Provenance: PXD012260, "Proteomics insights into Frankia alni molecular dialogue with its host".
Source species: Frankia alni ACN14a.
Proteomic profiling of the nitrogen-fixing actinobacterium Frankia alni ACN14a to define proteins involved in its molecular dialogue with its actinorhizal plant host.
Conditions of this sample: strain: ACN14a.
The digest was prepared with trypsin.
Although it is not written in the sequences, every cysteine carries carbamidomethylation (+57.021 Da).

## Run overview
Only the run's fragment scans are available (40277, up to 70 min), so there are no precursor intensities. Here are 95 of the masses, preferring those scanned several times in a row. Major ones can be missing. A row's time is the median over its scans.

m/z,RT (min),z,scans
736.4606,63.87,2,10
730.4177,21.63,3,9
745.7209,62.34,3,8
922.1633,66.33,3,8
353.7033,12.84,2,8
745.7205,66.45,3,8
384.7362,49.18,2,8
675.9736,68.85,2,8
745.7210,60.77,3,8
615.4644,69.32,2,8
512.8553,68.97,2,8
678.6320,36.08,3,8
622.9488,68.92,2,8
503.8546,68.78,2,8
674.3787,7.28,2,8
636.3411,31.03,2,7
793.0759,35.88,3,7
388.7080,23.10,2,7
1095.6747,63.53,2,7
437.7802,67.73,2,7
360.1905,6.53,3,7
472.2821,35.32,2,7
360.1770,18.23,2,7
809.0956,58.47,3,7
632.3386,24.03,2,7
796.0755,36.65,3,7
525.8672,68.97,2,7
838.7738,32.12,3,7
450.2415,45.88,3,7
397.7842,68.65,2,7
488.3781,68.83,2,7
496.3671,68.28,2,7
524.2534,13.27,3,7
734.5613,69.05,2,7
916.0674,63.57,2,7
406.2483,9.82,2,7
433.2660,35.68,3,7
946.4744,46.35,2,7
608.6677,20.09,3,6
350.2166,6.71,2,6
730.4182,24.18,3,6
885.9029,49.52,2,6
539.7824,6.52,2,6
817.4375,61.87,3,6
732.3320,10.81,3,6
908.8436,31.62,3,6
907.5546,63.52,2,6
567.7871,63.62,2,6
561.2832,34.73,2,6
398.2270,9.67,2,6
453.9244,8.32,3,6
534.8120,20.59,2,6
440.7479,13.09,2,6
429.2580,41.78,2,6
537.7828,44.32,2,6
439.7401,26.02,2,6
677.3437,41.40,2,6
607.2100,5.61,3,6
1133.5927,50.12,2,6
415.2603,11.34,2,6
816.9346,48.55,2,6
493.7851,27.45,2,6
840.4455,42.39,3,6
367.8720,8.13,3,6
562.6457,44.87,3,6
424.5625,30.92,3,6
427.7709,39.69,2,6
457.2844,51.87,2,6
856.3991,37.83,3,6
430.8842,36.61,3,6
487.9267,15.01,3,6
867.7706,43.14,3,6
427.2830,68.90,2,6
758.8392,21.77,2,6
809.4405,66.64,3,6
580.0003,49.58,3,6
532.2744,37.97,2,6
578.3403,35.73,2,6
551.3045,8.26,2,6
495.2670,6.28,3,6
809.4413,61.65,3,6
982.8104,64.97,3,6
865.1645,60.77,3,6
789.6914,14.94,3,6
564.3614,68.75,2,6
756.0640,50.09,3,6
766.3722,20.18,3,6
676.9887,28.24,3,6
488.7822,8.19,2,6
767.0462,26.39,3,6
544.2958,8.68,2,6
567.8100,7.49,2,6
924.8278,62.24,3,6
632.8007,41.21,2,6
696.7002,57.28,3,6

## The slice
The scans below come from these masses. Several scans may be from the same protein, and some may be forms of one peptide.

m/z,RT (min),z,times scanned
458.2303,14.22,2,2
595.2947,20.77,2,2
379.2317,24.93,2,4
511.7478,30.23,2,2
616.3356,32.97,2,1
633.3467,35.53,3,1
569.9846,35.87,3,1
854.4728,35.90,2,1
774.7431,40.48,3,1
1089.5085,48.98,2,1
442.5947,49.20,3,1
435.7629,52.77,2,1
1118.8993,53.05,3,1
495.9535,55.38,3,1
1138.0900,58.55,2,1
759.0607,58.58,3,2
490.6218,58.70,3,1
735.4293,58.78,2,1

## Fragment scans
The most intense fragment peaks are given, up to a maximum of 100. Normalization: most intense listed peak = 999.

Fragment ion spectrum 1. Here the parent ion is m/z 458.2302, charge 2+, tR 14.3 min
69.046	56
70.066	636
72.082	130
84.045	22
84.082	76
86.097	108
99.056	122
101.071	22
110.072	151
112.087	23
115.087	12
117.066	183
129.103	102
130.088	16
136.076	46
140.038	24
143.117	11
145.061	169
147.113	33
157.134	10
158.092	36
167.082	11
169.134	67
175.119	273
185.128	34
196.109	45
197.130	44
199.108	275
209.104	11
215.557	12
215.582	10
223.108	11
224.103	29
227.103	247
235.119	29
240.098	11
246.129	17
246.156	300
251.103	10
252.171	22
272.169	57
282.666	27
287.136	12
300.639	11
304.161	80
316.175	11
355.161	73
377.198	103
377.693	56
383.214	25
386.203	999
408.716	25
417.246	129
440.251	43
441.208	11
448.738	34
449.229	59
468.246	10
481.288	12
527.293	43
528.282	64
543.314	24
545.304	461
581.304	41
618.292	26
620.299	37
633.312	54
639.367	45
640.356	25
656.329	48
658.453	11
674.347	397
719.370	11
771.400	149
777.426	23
Match: GSPEQIER
Estimated probability: 0.99
Protein: Acyl-CoA dehydrogenase (FRAAL3976, Q0RIP9)
Ion assignments: 175.119 is y1; 304.161 is y2; 417.246 is y3; 545.304 is y4; 674.347 is y5; 771.400 is y6; 386.203 is y6++; 145.061 is b2; 158.092 is y1-NH3; 287.136 is y2-NH3; 527.293 is y4-H2O; 528.282 is y4-NH3; 377.198 is y6-H2O++; 377.693 is y6-NH3++; 224.103 is b3-H2O; 117.066 is a2; 449.229 is parent-H2O++; 199.108 is PE-CO internal; 227.103 is PE internal; 355.161 is PEQ internal; 468.246 is PEQI internal; 70.066 is P immonium; 84.045 is E-H2O immonium; 86.097 is L/I immonium; 101.071 is Q immonium; 112.087 is R-NH3 immonium

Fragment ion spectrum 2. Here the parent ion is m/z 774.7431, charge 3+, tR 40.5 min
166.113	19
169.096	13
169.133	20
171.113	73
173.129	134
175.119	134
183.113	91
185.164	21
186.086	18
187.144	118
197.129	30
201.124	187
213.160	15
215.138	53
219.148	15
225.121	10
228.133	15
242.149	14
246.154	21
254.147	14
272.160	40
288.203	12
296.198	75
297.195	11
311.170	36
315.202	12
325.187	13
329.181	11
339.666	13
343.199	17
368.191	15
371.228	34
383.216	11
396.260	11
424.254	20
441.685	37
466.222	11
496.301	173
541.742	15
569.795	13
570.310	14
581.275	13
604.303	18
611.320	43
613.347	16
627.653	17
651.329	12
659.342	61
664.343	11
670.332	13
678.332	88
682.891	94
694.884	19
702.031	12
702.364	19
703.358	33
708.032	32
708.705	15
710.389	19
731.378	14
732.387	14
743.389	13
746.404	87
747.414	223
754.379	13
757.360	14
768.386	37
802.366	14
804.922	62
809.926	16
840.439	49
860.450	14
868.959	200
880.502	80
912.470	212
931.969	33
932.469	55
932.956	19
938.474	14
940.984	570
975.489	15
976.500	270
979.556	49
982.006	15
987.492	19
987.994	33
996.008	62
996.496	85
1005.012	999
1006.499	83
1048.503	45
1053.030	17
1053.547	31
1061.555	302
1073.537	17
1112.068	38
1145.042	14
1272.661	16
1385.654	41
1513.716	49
Match: VTIGAGSGADEGRTAVGLVDLHAR
Estimated probability: 0.99
Protein: Acyl-CoA dehydrogenase (FRAAL3976, Q0RIP9)
Ion assignments: 175.119 is y1; 246.154 is y2; 383.216 is y3; 496.301 is y4; 611.320 is y5; 710.389 is y6; 880.502 is y8; 979.556 is y9; 682.891 is y13++; 747.414 is y14++; 804.922 is y15++; 840.439 is y16++; 868.959 is y17++; 912.470 is y18++; 940.984 is y19++; 976.500 is y20++; 1005.012 is y21++; 1061.555 is y22++; 1112.068 is y23++; 201.124 is b2; 371.228 is b4; 860.450 is y17-NH3++; 931.969 is y19-H2O++; 932.469 is y19-NH3++; 996.008 is y21-H2O++; 996.496 is y21-NH3++; 1053.030 is y22-NH3++; 183.113 is b2-H2O; 296.198 is b3-H2O; 424.254 is b5-H2O; 173.129 is a2; 171.113 is IG internal; 185.164 is LV-CO internal; 186.086 is GAG internal; 187.144 is TI-CO internal; 197.129 is TI-H2O internal; 213.160 is LV internal; 215.138 is TI internal; 228.133 is AVG internal; 242.149 is IGA internal; 272.160 is TIG internal; 329.181 is TAVG internal; 343.199 is TIGA internal

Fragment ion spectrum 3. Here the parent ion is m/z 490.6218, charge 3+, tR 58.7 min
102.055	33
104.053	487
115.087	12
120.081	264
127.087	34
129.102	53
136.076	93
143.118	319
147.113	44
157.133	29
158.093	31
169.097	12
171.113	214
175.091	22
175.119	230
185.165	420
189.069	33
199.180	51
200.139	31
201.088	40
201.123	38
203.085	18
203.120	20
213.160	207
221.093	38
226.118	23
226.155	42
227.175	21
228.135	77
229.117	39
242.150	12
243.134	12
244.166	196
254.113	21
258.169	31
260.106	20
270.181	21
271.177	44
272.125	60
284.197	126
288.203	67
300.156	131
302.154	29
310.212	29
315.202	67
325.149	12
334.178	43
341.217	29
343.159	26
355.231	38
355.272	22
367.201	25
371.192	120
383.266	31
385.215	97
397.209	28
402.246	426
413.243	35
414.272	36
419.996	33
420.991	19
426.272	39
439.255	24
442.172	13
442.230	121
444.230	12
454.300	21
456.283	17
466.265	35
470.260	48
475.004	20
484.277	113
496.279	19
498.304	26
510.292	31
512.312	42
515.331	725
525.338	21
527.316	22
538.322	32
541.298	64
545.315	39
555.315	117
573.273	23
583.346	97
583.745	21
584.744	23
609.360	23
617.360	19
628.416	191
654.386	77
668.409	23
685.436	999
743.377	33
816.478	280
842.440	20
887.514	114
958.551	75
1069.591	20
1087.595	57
Match: LVAVEAAMGLINLR
Estimated probability: 0.99
Protein: Acyl-CoA dehydrogenase (FRAAL3976, Q0RIP9)
Ion assignments: 175.119 is y1; 288.203 is y2; 402.246 is y3; 515.331 is y4; 258.169 is y4++; 628.416 is y5; 685.436 is y6; 816.478 is y7; 887.514 is y8; 958.551 is y9; 1087.595 is y10; 213.160 is b2; 284.197 is b3; 383.266 is b4; 512.312 is b5; 583.346 is b6; 654.386 is b7; 842.440 is b9; 158.093 is y1-NH3; 271.177 is y2-NH3; 498.304 is y4-NH3; 668.409 is y6-NH3; 1069.591 is y10-H2O; 185.165 is a2; 355.272 is a4; 143.118 is VA-CO internal; 171.113 is VA internal; 175.091 is AM-CO internal; 189.069 is MG internal; 199.180 is LI-CO internal; 200.139 is IN-CO internal; 201.088 is EA internal; 201.123 is VE-CO internal; 203.085 is AM internal; 227.175 is LI internal; 228.135 is IN internal; 229.117 is VE internal; 254.113 is EAA-H2O internal; 260.106 is AMG internal; 270.181 is VAV internal; 272.125 is EAA internal; 300.156 is AVE internal; 302.154 is MGL internal; 341.217 is LIN internal; 371.192 is AVEA internal; 454.300 is LINL internal; 102.055 is E immonium; 104.053 is M immonium

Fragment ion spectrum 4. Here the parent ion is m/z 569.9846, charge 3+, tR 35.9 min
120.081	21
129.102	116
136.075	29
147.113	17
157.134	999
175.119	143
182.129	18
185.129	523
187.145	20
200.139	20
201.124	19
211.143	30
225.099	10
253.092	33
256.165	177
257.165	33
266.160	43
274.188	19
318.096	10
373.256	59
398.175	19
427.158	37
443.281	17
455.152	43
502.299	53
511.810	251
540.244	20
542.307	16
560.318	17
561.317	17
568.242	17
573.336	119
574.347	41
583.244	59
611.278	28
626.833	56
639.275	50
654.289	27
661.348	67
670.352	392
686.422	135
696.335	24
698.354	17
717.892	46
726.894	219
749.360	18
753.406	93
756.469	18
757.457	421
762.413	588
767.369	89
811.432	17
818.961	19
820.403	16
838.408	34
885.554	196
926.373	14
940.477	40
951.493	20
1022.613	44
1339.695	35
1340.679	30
Match: ALAISDDHKALAEVVR
Estimated probability: 0.99
Protein: Acyl-CoA dehydrogenase (FRAAL3976, Q0RIP9)
Ion assignments: 175.119 is y1; 274.188 is y2; 373.256 is y3; 502.299 is y4; 573.336 is y5; 686.422 is y6; 757.457 is y7; 885.554 is y8; 443.281 is y8++; 1022.613 is y9; 511.810 is y9++; 626.833 is y11++; 1339.695 is y12; 670.352 is y12++; 726.894 is y13++; 762.413 is y14++; 818.961 is y15++; 185.129 is b2; 256.165 is b3; 951.493 is b9; 560.318 is y10-H2O++; 661.348 is y12-H2O++; 753.406 is y14-H2O++; 157.134 is a2; 200.139 is KA internal; 201.124 is IS internal; 225.099 is DH-CO internal; 253.092 is DH internal; 266.160 is HK internal; 318.096 is SDD internal; 455.152 is SDDH internal

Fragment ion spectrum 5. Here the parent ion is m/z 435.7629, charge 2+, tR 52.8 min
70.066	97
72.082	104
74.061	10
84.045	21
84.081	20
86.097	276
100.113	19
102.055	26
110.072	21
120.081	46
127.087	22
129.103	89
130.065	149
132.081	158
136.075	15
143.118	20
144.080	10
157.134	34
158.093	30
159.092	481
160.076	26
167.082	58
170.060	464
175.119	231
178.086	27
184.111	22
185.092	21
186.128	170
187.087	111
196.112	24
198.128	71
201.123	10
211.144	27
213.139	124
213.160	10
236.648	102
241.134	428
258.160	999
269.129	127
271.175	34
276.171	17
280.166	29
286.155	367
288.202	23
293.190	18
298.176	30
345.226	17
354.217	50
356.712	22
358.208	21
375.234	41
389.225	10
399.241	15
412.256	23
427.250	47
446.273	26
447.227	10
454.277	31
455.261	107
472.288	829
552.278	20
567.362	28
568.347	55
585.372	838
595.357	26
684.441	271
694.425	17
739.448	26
Match: WVLPSLR
Estimated probability: 0.99
Protein: Acyl-CoA dehydrogenase (FRAAL3976, Q0RIP9)
Ion assignments: 175.119 is y1; 288.202 is y2; 375.234 is y3; 472.288 is y4; 236.648 is y4++; 585.372 is y5; 293.190 is y5++; 684.441 is y6; 286.155 is b2; 399.241 is b3; 158.093 is y1-NH3; 271.175 is y2-NH3; 358.208 is y3-NH3; 454.277 is y4-H2O; 455.261 is y4-NH3; 567.362 is y5-H2O; 568.347 is y5-NH3; 258.160 is a2; 427.250 is parent-NH3++; 167.082 is PS-H2O internal; 185.092 is PS internal; 201.123 is SL internal; 211.144 is LP internal; 213.160 is VL internal; 280.166 is LPS-H2O internal; 298.176 is LPS internal; 70.066 is P immonium; 72.082 is V immonium; 86.097 is L/I immonium; 159.092 is W immonium

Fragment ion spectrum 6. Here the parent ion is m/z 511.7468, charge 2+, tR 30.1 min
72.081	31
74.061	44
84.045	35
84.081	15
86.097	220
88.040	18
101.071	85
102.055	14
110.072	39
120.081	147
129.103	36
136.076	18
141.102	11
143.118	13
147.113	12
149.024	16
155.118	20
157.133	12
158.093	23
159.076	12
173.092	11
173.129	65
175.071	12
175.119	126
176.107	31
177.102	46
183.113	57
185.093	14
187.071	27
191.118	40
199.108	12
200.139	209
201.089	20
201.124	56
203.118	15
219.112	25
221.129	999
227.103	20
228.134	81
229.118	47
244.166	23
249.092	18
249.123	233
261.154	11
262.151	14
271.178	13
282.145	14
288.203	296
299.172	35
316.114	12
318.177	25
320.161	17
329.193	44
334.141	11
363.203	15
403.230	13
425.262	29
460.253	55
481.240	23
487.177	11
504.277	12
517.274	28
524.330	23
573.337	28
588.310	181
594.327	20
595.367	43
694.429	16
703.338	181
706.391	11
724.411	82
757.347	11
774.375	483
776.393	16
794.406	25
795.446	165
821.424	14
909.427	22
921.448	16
Match: TFADANDLR
Estimated probability: 0.99
Protein: Acyl-CoA dehydrogenase (FRAAL3976, Q0RIP9)
Ion assignments: 175.119 is y1; 288.203 is y2; 403.230 is y3; 517.274 is y4; 588.310 is y5; 703.338 is y6; 774.375 is y7; 921.448 is y8; 249.123 is b2; 320.161 is b3; 158.093 is y1-NH3; 271.178 is y2-NH3; 757.347 is y7-NH3; 74.061 is a1; 221.129 is a2; 159.076 is AD-CO internal; 187.071 is AD internal; 191.118 is FA-CO internal; 219.112 is FA internal; 334.141 is FAD internal; 86.097 is L/I immonium; 88.040 is D immonium; 120.081 is F immonium
Looks chimeric with: LDAELYGNK, charge 2, m/z 511.76; its peaks: 147.113 is y1; 229.118 is b2; 261.154 is y2; 318.177 is y3; 481.240 is y4; 594.327 is y5; 794.406 is y7; 909.427 is y8

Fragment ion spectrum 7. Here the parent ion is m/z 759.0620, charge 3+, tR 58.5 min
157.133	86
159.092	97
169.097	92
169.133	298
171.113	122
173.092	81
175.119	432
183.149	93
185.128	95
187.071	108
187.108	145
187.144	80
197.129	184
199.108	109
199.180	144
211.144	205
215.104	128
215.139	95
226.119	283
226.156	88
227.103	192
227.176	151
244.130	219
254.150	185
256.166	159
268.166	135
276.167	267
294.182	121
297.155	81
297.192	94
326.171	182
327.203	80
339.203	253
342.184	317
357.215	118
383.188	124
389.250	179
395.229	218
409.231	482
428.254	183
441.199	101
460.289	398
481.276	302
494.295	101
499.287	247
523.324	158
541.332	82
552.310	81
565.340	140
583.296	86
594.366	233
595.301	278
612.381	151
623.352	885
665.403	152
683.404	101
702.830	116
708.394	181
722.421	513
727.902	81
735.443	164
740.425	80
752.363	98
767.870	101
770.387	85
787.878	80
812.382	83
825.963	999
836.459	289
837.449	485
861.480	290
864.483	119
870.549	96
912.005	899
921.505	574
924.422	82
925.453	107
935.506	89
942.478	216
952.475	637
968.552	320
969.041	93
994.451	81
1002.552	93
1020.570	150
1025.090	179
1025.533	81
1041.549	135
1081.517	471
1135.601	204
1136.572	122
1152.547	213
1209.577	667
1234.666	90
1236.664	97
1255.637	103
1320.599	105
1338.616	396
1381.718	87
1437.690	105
Match: AATLAALAGPVEGAEDDVYALTR as its M+1 isotope
Estimated probability: 0.99
Protein: Acyl-CoA dehydrogenase (FRAAL3976, Q0RIP9)
Ion assignments: 175.119 is y1; 276.167 is y2; 389.250 is y3; 460.289 is y4; 623.352 is y5; 722.421 is y6; 837.449 is y7; 952.475 is y8; 1081.517 is y9; 1152.547 is y10; 1209.577 is y11; 1338.616 is y12; 1437.690 is y13; 767.870 is y14++; 244.130 is b3; 357.215 is b4; 428.254 is b5; 499.287 is b6; 612.381 is b7; 683.404 is b8; 740.425 is b9; 1320.599 is y12-H2O; 787.878 is y15-NH3++; 226.119 is b3-H2O; 339.203 is b4-H2O; 481.276 is b6-H2O; 594.366 is b7-H2O; 665.403 is b8-H2O; 157.133 is LA-CO internal; 169.133 is PV-CO internal; 173.092 is AT internal; 185.128 is LA internal; 187.071 is EG internal; 187.108 is DV-CO internal; 187.144 is TL-CO internal; 197.129 is PV internal; 215.104 is DV internal; 215.139 is TL internal; 254.150 is GPV internal; 256.166 is LAA internal; 326.171 is PVE internal; 327.203 is AALA internal

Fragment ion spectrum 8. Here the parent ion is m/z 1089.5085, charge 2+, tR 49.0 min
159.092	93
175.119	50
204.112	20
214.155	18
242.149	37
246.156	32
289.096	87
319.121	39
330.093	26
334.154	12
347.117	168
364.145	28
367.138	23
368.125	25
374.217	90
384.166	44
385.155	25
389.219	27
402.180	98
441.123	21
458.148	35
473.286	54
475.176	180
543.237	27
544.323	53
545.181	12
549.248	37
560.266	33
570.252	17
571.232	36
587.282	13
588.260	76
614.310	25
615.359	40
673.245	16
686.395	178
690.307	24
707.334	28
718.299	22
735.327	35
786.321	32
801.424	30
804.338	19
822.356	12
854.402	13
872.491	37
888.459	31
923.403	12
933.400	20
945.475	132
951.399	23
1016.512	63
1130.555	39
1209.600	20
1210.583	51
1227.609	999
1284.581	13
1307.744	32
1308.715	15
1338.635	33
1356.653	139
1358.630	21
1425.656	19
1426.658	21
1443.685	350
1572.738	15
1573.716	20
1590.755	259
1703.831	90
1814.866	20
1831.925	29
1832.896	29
Match: WCQLFSEPNAGSDAAAVQAR
Estimated probability: 0.99
Protein: Acyl-CoA dehydrogenase (FRAAL3976, Q0RIP9)
Ion assignments: 175.119 is y1; 246.156 is y2; 374.217 is y3; 473.286 is y4; 544.323 is y5; 615.359 is y6; 686.395 is y7; 801.424 is y8; 888.459 is y9; 945.475 is y10; 1016.512 is y11; 1130.555 is y12; 1227.609 is y13; 614.310 is y13++; 1356.653 is y14; 1443.685 is y15; 1590.755 is y16; 1703.831 is y17; 347.117 is b2; 475.176 is b3; 588.260 is b4; 735.327 is b5; 822.356 is b6; 951.399 is b7; 1209.600 is y13-H2O; 1210.583 is y13-NH3; 1338.635 is y14-H2O; 1425.656 is y15-H2O; 1426.658 is y15-NH3; 1572.738 is y16-H2O; 1573.716 is y16-NH3; 1814.866 is y18-NH3; 458.148 is b3-NH3; 570.252 is b4-H2O; 571.232 is b4-NH3; 718.299 is b5-NH3; 933.400 is b7-H2O; 319.121 is a2; 560.266 is a4; 707.334 is a5; 923.403 is a7; 214.155 is QL-CO internal; 242.149 is QL internal; 289.096 is CQ internal; 389.219 is QLF internal; 402.180 is CQL internal; 549.248 is CQLF internal; 159.092 is W immonium

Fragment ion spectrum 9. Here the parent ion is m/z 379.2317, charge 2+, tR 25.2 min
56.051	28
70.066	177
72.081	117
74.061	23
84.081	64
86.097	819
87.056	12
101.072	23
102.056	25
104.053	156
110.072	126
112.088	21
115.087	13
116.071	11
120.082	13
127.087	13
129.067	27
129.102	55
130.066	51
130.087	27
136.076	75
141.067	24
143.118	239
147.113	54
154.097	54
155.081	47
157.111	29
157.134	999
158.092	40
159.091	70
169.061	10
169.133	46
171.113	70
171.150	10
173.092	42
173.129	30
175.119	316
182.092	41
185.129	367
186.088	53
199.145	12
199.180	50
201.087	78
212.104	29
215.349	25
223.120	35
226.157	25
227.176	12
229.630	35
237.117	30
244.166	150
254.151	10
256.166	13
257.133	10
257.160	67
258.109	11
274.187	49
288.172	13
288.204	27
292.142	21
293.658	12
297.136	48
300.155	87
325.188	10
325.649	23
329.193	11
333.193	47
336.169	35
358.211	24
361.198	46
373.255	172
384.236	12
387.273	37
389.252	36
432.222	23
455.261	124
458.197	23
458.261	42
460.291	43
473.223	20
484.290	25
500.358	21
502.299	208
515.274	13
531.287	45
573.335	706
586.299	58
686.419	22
Compared with scan 4, the neutral mass is about 950.48 Da lighter. The peaks in common include scan 4's b2, b3, y1, y2, y3, y4, y5 and y6.
Match: ALAEVVR
Estimated probability: 0.99
Protein: Acyl-CoA dehydrogenase (FRAAL3976, Q0RIP9)
Ion assignments: 175.119 is y1; 274.187 is y2; 373.255 is y3; 502.299 is y4; 573.335 is y5; 686.419 is y6; 185.129 is b2; 256.166 is b3; 158.092 is y1-NH3; 257.160 is y2-NH3; 484.290 is y4-H2O; 157.134 is a2; 171.150 is VV-CO internal; 173.092 is AE-CO internal; 199.145 is VV internal; 201.087 is AE internal; 300.155 is AEV internal; 72.081 is V immonium; 86.097 is L/I immonium; 102.056 is E immonium; 112.088 is R-NH3 immonium

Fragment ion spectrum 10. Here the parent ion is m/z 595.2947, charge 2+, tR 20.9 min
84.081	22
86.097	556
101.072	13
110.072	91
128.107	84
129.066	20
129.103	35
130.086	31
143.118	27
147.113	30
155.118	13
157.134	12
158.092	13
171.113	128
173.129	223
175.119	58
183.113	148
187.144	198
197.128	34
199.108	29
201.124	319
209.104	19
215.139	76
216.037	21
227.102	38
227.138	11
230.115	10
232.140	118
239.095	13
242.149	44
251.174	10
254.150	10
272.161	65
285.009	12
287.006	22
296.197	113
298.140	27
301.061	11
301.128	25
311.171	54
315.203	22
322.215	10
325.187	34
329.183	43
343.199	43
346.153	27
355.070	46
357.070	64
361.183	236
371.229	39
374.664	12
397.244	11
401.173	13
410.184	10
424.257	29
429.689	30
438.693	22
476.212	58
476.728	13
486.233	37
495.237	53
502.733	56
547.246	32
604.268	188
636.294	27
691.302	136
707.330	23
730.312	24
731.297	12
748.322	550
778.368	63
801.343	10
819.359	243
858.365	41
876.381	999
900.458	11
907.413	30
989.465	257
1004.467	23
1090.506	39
Against scan 2, the neutral mass is about 1132.63 Da lighter. Recurring here: that scan's b2, b4 and y1. Moved by the same mass, divided by the ion's charge: that scan's y18++ to 346.153 (y7++ here), y19++ to 374.664 (y8++ here), y20++ to 410.184 (y9++ here), y21++ to 438.693 (y10++ here), y22++ to 495.237 (y11++ here).
Match: VTIGAGSGADEGR
Estimated probability: 0.99
Protein: Acyl-CoA dehydrogenase (FRAAL3976, Q0RIP9)
Ion assignments: 175.119 is y1; 232.140 is y2; 361.183 is y3; 476.212 is y4; 547.246 is y5; 604.268 is y6; 691.302 is y7; 346.153 is y7++; 748.322 is y8; 374.664 is y8++; 819.359 is y9; 410.184 is y9++; 876.381 is y10; 438.693 is y10++; 989.465 is y11; 495.237 is y11++; 1090.506 is y12; 201.124 is b2; 371.229 is b4; 158.092 is y1-NH3; 730.312 is y8-H2O; 731.297 is y8-NH3; 801.343 is y9-H2O; 401.173 is y9-H2O++; 858.365 is y10-H2O; 429.689 is y10-H2O++; 486.233 is y11-H2O++; 183.113 is b2-H2O; 296.197 is b3-H2O; 424.257 is b5-H2O; 173.129 is a2; 101.072 is GA-CO internal; 129.066 is GA internal; 143.118 is IG-CO internal; 171.113 is IG internal; 187.144 is TI-CO internal; 197.128 is TI-H2O internal; 215.139 is TI internal; 242.149 is IGA internal; 254.150 is TIG-H2O internal; 272.161 is TIG internal; 343.199 is TIGA internal; 86.097 is L/I immonium

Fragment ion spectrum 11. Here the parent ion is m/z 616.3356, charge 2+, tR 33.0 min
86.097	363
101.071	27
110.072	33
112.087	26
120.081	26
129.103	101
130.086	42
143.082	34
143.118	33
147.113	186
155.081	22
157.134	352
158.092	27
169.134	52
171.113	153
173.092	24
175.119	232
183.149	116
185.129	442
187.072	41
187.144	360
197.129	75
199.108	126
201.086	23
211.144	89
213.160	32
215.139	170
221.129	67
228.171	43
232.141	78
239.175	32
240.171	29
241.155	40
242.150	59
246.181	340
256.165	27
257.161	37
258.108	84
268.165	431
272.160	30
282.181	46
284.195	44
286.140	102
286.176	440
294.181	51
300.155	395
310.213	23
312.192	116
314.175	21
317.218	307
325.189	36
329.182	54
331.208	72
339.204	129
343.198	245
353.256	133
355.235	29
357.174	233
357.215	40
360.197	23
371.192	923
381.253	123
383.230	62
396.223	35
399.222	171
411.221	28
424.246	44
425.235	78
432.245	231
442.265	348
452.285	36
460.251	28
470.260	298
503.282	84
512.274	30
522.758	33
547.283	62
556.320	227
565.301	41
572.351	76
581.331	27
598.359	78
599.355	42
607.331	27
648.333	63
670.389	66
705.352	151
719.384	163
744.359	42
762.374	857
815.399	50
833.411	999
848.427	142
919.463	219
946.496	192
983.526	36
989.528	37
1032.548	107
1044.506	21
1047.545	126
Match: ALTIAGGTSEVGR
Estimated probability: 0.99
Protein: Acyl-CoA dehydrogenase (FRAAL3976, Q0RIP9)
Ion assignments: 175.119 is y1; 232.141 is y2; 331.208 is y3; 460.251 is y4; 547.283 is y5; 648.333 is y6; 705.352 is y7; 762.374 is y8; 833.411 is y9; 946.496 is y10; 1047.545 is y11; 185.129 is b2; 286.176 is b3; 158.092 is y1-NH3; 744.359 is y8-H2O; 815.399 is y9-H2O; 268.165 is b3-H2O; 381.253 is b4-H2O; 452.285 is b5-H2O; 157.134 is a2; 607.331 is parent-H2O++; 242.150 is IAG internal; 286.140 is EVG internal; 343.198 is TIAG internal; 86.097 is L/I immonium; 112.087 is R-NH3 immonium

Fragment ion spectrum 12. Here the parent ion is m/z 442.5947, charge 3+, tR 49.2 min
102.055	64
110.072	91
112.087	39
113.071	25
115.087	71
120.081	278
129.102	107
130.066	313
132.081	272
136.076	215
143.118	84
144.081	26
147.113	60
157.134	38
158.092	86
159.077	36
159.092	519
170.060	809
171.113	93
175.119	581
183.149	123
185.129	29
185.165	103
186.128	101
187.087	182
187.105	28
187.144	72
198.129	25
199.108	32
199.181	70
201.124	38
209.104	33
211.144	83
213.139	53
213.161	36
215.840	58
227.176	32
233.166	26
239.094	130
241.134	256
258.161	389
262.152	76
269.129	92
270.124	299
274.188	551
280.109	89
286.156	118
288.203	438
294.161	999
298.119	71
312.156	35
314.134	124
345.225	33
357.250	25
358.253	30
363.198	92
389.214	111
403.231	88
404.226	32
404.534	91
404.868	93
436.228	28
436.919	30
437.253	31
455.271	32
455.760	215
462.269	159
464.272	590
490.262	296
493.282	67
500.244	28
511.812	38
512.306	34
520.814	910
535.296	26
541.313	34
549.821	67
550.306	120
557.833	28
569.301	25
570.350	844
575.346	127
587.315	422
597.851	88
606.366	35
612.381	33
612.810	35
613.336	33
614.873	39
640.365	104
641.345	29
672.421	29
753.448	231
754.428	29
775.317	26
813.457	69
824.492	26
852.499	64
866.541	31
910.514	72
Against scan 5, the neutral mass is about 455.25 Da heavier. The peaks in common include scan 5's b2, y1 and y2. Shifted by that mass, divided by the ion's charge: that scan's y4++ to 464.272 (y8++ here), y5++ to 520.814 (y9++ here).
Match: WVLPSLRGELR
Estimated probability: 0.99
Protein: Acyl-CoA dehydrogenase (FRAAL3976, Q0RIP9)
Ion assignments: 175.119 is y1; 288.203 is y2; 464.272 is y8++; 520.814 is y9++; 570.350 is y10++; 286.156 is b2; 455.271 is b8++; 158.092 is y1-NH3; 613.336 is y5-NH3; 813.457 is y7-NH3; 910.514 is y8-NH3; 455.760 is y8-NH3++; 511.812 is y9-H2O++; 512.306 is y9-NH3++; 258.161 is a2; 436.919 is parent-NH3+++; 102.055 is E immonium; 112.087 is R-NH3 immonium; 159.092 is W immonium; 437.253 is parent-NH3+++ isotope
Looks chimeric with: VGLRDVLLVTSR, charge 3, m/z 443.27; its peaks: 262.152 is y2; 363.198 is y3; 462.269 is y4; 541.313 is b5; 866.541 is b8

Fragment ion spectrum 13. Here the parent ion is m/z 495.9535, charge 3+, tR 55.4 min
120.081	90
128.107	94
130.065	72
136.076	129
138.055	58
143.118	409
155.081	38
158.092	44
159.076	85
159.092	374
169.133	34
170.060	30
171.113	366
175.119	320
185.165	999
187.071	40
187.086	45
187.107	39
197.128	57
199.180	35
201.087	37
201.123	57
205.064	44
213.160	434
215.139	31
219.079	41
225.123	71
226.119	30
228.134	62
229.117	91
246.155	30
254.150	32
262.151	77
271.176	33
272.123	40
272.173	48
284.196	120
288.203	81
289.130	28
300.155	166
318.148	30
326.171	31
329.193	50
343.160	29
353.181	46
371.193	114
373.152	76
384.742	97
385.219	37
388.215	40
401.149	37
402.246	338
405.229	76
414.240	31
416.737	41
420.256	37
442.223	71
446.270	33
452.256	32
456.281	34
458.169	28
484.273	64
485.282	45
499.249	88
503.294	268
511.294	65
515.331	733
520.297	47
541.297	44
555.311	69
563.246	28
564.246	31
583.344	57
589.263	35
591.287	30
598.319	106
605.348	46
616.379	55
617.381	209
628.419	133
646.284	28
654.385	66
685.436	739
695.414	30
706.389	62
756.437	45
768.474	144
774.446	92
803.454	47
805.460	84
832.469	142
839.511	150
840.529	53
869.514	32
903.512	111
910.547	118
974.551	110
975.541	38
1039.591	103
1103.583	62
Against scan 3, the neutral mass is about 16.00 Da heavier. The peaks in common include that scan's b6, b7, y1, y2, y3, y4, y5 and y6. Moved by the same mass: scan 3's y7 to 832.469, y8 to 903.512, y9 to 974.551, y10 to 1103.583.
Match: LVAVEAAM[Oxidation]GLINLR
Estimated probability: 0.99
Protein: Acyl-CoA dehydrogenase (FRAAL3976, Q0RIP9)
Ion assignments: 175.119 is y1; 288.203 is y2; 402.246 is y3; 515.331 is y4; 628.419 is y5; 685.436 is y6; 832.469 is y7; 416.737 is y7++; 903.512 is y8; 452.256 is y8++; 974.551 is y9; 1103.583 is y10; 213.160 is b2; 284.196 is b3; 583.344 is b6; 654.385 is b7; 158.092 is y1-NH3; 271.176 is y2-NH3; 385.219 is y3-NH3; 768.474 is y7-CH4SO; 384.742 is y7-CH4SO++; 839.511 is y8-CH4SO; 420.256 is y8-CH4SO++; 910.547 is y9-CH4SO; 1039.591 is y10-CH4SO; 185.165 is a2; 143.118 is VA-CO internal; 171.113 is VA internal; 201.087 is EA internal; 201.123 is VE-CO internal; 205.064 is M[Oxidation]G internal; 219.079 is AM[Oxidation] internal; 228.134 is IN internal; 229.117 is VE internal; 272.123 is EAA internal; 300.155 is AVE internal; 318.148 is M[Oxidation]GL internal; 371.193 is AVEA internal

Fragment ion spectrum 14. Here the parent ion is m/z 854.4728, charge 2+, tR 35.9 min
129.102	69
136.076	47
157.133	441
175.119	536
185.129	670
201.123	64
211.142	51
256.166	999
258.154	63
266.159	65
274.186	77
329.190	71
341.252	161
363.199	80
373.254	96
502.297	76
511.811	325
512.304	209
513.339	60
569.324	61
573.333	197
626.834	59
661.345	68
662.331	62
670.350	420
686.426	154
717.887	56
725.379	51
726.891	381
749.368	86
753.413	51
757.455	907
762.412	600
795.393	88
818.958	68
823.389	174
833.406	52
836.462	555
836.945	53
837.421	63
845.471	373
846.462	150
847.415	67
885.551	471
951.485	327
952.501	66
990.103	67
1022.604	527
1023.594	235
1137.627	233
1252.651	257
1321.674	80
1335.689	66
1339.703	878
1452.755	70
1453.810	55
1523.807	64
Same neutral mass as scan 4, at another charge and at about the same time. Recurring here: scan 4's y9, y9++, y11++, y12, y12++, y13++, y14++ and y15++.
Match: ALAISDDHKALAEVVR
Estimated probability: 0.99
Protein: Acyl-CoA dehydrogenase (FRAAL3976, Q0RIP9)
Ion assignments: 175.119 is y1; 274.186 is y2; 373.254 is y3; 502.297 is y4; 573.333 is y5; 686.426 is y6; 757.455 is y7; 885.551 is y8; 1022.604 is y9; 511.811 is y9++; 1137.627 is y10; 569.324 is y10++; 1252.651 is y11; 626.834 is y11++; 1339.703 is y12; 670.350 is y12++; 1452.755 is y13; 726.891 is y13++; 1523.807 is y14; 762.412 is y14++; 818.958 is y15++; 185.129 is b2; 256.166 is b3; 823.389 is b8; 951.485 is b9; 1335.689 is b13; 717.887 is b14++; 1321.674 is y12-H2O; 661.345 is y12-H2O++; 753.413 is y14-H2O++; 157.133 is a2; 795.393 is a8; 845.471 is parent-H2O++; 201.123 is IS internal; 266.159 is HK internal

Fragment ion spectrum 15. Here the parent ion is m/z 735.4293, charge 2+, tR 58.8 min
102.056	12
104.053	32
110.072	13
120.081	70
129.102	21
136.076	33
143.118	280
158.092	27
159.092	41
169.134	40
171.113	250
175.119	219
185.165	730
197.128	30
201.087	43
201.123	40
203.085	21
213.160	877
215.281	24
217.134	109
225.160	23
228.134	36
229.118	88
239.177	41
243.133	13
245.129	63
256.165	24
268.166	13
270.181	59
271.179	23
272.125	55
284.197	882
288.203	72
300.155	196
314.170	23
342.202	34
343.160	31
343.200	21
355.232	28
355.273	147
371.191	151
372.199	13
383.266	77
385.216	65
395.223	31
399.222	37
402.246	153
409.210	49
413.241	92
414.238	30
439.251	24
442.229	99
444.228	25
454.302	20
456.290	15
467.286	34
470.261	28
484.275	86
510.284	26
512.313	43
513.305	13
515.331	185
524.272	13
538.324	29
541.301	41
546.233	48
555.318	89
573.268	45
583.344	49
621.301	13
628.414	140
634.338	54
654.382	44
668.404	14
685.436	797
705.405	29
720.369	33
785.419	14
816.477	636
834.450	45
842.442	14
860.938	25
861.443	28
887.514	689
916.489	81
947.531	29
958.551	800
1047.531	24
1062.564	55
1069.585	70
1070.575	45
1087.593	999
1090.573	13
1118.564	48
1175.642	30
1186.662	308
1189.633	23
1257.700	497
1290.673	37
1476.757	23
Same neutral mass as scan 3, in a different charge state and at about the same time. The peaks in common include that scan's y3, y4, y5, y6, y7, y8, y9 and y10.
Match: LVAVEAAMGLINLR
Estimated probability: 0.99
Protein: Acyl-CoA dehydrogenase (FRAAL3976, Q0RIP9)
Ion assignments: 175.119 is y1; 288.203 is y2; 402.246 is y3; 515.331 is y4; 628.414 is y5; 685.436 is y6; 816.477 is y7; 887.514 is y8; 958.551 is y9; 1087.593 is y10; 1186.662 is y11; 1257.700 is y12; 213.160 is b2; 284.197 is b3; 383.266 is b4; 512.313 is b5; 583.344 is b6; 654.382 is b7; 785.419 is b8; 842.442 is b9; 158.092 is y1-NH3; 271.179 is y2-NH3; 385.216 is y3-NH3; 668.404 is y6-NH3; 1069.585 is y10-H2O; 1070.575 is y10-NH3; 185.165 is a2; 355.273 is a4; 143.118 is VA-CO internal; 171.113 is VA internal; 201.087 is EA internal; 201.123 is VE-CO internal; 203.085 is AM internal; 228.134 is IN internal; 229.118 is VE internal; 270.181 is VAV internal; 272.125 is EAA internal; 300.155 is AVE internal; 371.191 is AVEA internal; 399.222 is VAVE internal; 454.302 is LINL internal; 102.056 is E immonium; 104.053 is M immonium

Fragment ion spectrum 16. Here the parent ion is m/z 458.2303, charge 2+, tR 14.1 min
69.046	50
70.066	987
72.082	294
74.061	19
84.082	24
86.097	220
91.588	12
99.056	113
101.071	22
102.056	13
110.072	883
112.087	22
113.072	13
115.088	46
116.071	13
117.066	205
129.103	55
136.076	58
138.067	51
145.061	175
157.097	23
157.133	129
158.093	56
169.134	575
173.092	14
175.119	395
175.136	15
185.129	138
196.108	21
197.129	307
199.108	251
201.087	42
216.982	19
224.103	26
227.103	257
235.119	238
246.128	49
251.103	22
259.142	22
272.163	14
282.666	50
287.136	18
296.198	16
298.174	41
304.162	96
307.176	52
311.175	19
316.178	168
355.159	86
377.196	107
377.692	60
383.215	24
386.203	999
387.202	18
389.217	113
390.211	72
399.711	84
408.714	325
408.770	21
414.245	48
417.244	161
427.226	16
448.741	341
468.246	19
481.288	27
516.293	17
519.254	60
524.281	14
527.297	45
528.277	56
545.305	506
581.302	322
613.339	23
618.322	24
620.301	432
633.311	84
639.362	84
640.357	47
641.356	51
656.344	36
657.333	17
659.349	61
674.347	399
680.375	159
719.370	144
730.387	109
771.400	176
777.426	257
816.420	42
The same precursor as scan 1 and at about the same time. Shared peaks include scan 1's b2, y1, y2, y3, y4, y5, y6 and y6++.
Match: GSPEQIER
Estimated probability: 0.99
Protein: Acyl-CoA dehydrogenase (FRAAL3976, Q0RIP9)
Ion assignments: 175.119 is y1; 304.162 is y2; 417.244 is y3; 545.305 is y4; 674.347 is y5; 771.400 is y6; 386.203 is y6++; 145.061 is b2; 158.093 is y1-NH3; 287.136 is y2-NH3; 527.297 is y4-H2O; 528.277 is y4-NH3; 377.196 is y6-H2O++; 377.692 is y6-NH3++; 224.103 is b3-H2O; 117.066 is a2; 355.159 is PEQ internal; 468.246 is PEQI internal; 70.066 is P immonium; 86.097 is L/I immonium; 101.071 is Q immonium; 102.056 is E immonium; 112.087 is R-NH3 immonium

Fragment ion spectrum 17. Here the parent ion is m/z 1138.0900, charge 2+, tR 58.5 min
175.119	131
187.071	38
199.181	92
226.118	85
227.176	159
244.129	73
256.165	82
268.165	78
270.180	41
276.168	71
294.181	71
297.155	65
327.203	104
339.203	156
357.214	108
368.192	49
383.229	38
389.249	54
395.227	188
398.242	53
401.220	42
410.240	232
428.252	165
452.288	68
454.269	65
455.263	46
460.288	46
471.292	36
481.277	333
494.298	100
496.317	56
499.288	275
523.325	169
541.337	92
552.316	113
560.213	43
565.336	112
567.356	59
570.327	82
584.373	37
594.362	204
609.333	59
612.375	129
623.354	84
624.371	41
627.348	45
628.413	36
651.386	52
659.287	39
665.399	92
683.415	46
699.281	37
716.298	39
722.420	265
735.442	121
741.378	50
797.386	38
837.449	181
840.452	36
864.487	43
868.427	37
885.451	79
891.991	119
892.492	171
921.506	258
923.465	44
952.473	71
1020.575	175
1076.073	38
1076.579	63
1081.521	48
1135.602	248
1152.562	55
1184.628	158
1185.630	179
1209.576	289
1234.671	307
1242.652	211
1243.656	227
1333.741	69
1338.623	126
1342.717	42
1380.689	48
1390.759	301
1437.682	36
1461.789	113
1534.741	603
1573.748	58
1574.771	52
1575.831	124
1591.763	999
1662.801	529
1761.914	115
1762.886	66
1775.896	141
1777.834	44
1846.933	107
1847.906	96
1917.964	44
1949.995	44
Match: AATLAALAGPVEGAEDDVYALTR as its M+1 isotope
Estimated probability: 0.99
Protein: Acyl-CoA dehydrogenase (FRAAL3976, Q0RIP9)
Ion assignments: 175.119 is y1; 276.168 is y2; 389.249 is y3; 460.288 is y4; 623.354 is y5; 722.420 is y6; 837.449 is y7; 952.473 is y8; 1081.521 is y9; 1152.562 is y10; 1209.576 is y11; 1338.623 is y12; 1437.682 is y13; 1534.741 is y14; 1591.763 is y15; 1662.801 is y16; 1775.896 is y17; 1846.933 is y18; 1917.964 is y19; 244.129 is b3; 357.214 is b4; 428.252 is b5; 499.288 is b6; 612.375 is b7; 683.415 is b8; 1573.748 is y15-H2O; 226.118 is b3-H2O; 339.203 is b4-H2O; 410.240 is b5-H2O; 481.277 is b6-H2O; 594.362 is b7-H2O; 665.399 is b8-H2O; 471.292 is a6; 187.071 is EG internal; 256.165 is LAA internal; 327.203 is AALA internal

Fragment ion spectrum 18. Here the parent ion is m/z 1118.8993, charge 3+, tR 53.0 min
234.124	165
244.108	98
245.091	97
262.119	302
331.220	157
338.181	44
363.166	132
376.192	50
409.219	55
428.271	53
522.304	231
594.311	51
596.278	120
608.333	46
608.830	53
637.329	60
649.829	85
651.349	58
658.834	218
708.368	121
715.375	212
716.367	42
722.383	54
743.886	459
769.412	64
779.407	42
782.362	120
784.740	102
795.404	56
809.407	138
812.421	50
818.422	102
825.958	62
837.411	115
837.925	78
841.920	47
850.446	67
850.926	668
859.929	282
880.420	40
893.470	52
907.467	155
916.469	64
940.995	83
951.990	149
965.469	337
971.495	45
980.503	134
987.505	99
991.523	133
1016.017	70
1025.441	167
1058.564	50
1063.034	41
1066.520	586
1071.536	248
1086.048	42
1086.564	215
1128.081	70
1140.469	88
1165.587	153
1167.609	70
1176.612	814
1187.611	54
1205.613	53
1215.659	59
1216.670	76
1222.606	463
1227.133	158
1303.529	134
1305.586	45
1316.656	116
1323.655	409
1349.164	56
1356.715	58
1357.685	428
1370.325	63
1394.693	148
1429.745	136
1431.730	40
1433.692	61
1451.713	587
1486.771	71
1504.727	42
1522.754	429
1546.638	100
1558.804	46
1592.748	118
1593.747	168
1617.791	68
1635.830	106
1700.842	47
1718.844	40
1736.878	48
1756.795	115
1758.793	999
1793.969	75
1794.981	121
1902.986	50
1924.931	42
Match: LLSAEHAQHVTELGMTIAGATGVTGAEADLAYR as its M+1 isotope
Estimated probability: 0.99
Protein: Acyl-CoA dehydrogenase (FRAAL3976, Q0RIP9)
Ion assignments: 338.181 is y2; 409.219 is y3; 522.304 is y4; 637.329 is y5; 708.368 is y6; 837.411 is y7; 965.469 is y9; 1066.520 is y10; 1165.587 is y11; 1222.606 is y12; 1323.655 is y13; 1394.693 is y14; 1451.713 is y15; 1522.754 is y16; 1635.830 is y17; 818.422 is y17++; 1736.878 is y18; 1924.931 is y20; 651.349 is b6; 722.383 is b7; 850.446 is b8; 987.505 is b9; 1086.564 is b10; 1187.611 is b11; 594.311 is b11++; 1316.656 is b12; 658.834 is b12++; 1429.745 is b13; 715.375 is b13++; 1486.771 is b14; 743.886 is b14++; 1617.791 is b15; 809.407 is b15++; 1718.844 is b16; 859.929 is b16++; 916.469 is b17++; 1902.986 is b18; 951.990 is b18++; 980.503 is b19++; 1016.017 is b20++; 1433.692 is y15-H2O; 1504.727 is y16-H2O; 649.829 is b12-H2O++; 1700.842 is b16-H2O; 850.926 is b16-H2O++; 907.467 is b17-H2O++; 971.495 is b19-H2O++; 1086.048 is b22-H2O++

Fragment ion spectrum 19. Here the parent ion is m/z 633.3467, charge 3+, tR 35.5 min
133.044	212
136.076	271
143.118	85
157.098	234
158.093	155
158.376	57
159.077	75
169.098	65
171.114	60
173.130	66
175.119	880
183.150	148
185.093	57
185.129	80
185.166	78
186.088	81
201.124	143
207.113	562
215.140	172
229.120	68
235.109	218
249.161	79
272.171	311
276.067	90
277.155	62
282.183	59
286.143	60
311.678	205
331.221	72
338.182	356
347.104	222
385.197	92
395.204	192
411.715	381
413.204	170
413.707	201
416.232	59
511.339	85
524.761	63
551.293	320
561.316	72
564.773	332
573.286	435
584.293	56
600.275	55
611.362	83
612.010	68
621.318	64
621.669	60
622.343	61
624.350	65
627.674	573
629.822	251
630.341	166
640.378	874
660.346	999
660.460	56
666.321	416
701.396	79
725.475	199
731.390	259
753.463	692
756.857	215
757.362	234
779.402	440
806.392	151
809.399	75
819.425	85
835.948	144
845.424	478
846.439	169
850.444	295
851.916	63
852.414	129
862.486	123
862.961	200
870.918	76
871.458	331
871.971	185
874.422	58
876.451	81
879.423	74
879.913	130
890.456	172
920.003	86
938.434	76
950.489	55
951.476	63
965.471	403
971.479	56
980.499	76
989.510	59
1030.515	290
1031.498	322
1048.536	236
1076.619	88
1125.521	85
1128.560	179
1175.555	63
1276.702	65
Match: RALAVELPPEAEQYRR
Estimated probability: 0.99
Protein: Acyl-CoA dehydrogenase (FRAAL3976, Q0RIP9)
Ion assignments: 175.119 is y1; 331.221 is y2; 622.343 is y4; 311.678 is y4++; 411.715 is y6++; 951.476 is y7; 1048.536 is y8; 524.761 is y8++; 573.286 is y9++; 629.822 is y10++; 779.402 is y13++; 835.948 is y14++; 871.458 is y15++; 511.339 is b5; 640.378 is b6; 753.463 is b7; 1076.619 is b10; 1276.702 is b12; 158.093 is y1-NH3; 1030.515 is y8-H2O; 1031.498 is y8-NH3; 1128.560 is y9-NH3; 564.773 is y9-NH3++; 621.318 is y10-NH3++; 862.961 is y15-NH3++; 630.341 is b12-NH3++; 627.674 is parent-NH3+++; 143.118 is AV-CO internal; 171.114 is AV internal; 185.129 is AL internal; 201.124 is VE-CO internal; 229.120 is VE internal; 136.076 is Y immonium

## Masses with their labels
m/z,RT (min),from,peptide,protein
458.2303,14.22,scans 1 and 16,GSPEQIER,Acyl-CoA dehydrogenase (Q0RIP9)
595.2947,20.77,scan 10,VTIGAGSGADEGR,Acyl-CoA dehydrogenase (Q0RIP9)
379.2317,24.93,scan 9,ALAEVVR,Acyl-CoA dehydrogenase (Q0RIP9)
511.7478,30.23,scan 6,TFADANDLR,Acyl-CoA dehydrogenase (Q0RIP9)
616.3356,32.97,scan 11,ALTIAGGTSEVGR,Acyl-CoA dehydrogenase (Q0RIP9)
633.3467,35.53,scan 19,RALAVELPPEAEQYRR,Acyl-CoA dehydrogenase (Q0RIP9)
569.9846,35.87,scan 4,ALAISDDHKALAEVVR,Acyl-CoA dehydrogenase (Q0RIP9)
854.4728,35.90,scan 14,ALAISDDHKALAEVVR,Acyl-CoA dehydrogenase (Q0RIP9)
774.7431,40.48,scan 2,VTIGAGSGADEGRTAVGLVDLHAR,Acyl-CoA dehydrogenase (Q0RIP9)
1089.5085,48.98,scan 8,WCQLFSEPNAGSDAAAVQAR,Acyl-CoA dehydrogenase (Q0RIP9)
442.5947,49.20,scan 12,WVLPSLRGELR,Acyl-CoA dehydrogenase (Q0RIP9)
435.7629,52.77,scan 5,WVLPSLR,Acyl-CoA dehydrogenase (Q0RIP9)
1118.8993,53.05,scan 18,LLSAEHAQHVTELGMTIAGATGVTGAEADLAYR as its M+1 isotope,Acyl-CoA dehydrogenase (Q0RIP9)
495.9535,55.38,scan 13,LVAVEAAM[Oxidation]GLINLR,Acyl-CoA dehydrogenase (Q0RIP9)
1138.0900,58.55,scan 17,AATLAALAGPVEGAEDDVYALTR as its M+1 isotope,Acyl-CoA dehydrogenase (Q0RIP9)
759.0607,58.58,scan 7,AATLAALAGPVEGAEDDVYALTR as its M+1 isotope,Acyl-CoA dehydrogenase (Q0RIP9)
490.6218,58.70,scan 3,LVAVEAAMGLINLR,Acyl-CoA dehydrogenase (Q0RIP9)
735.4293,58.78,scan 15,LVAVEAAMGLINLR,Acyl-CoA dehydrogenase (Q0RIP9)

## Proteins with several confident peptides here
- Scans 1, 2, 3, 4, 5, 6, 7, 8, 9, 10, 11, 12, 13, 14, 15, 16, 17, 18 and 19: 14 peptides of Acyl-CoA dehydrogenase (FRAAL3976, Q0RIP9). These scans cover residues 47-71, 370-392, 397-412, 485-523, 626-649, 664-677, 697-729 and 735-747 of its 764 residues.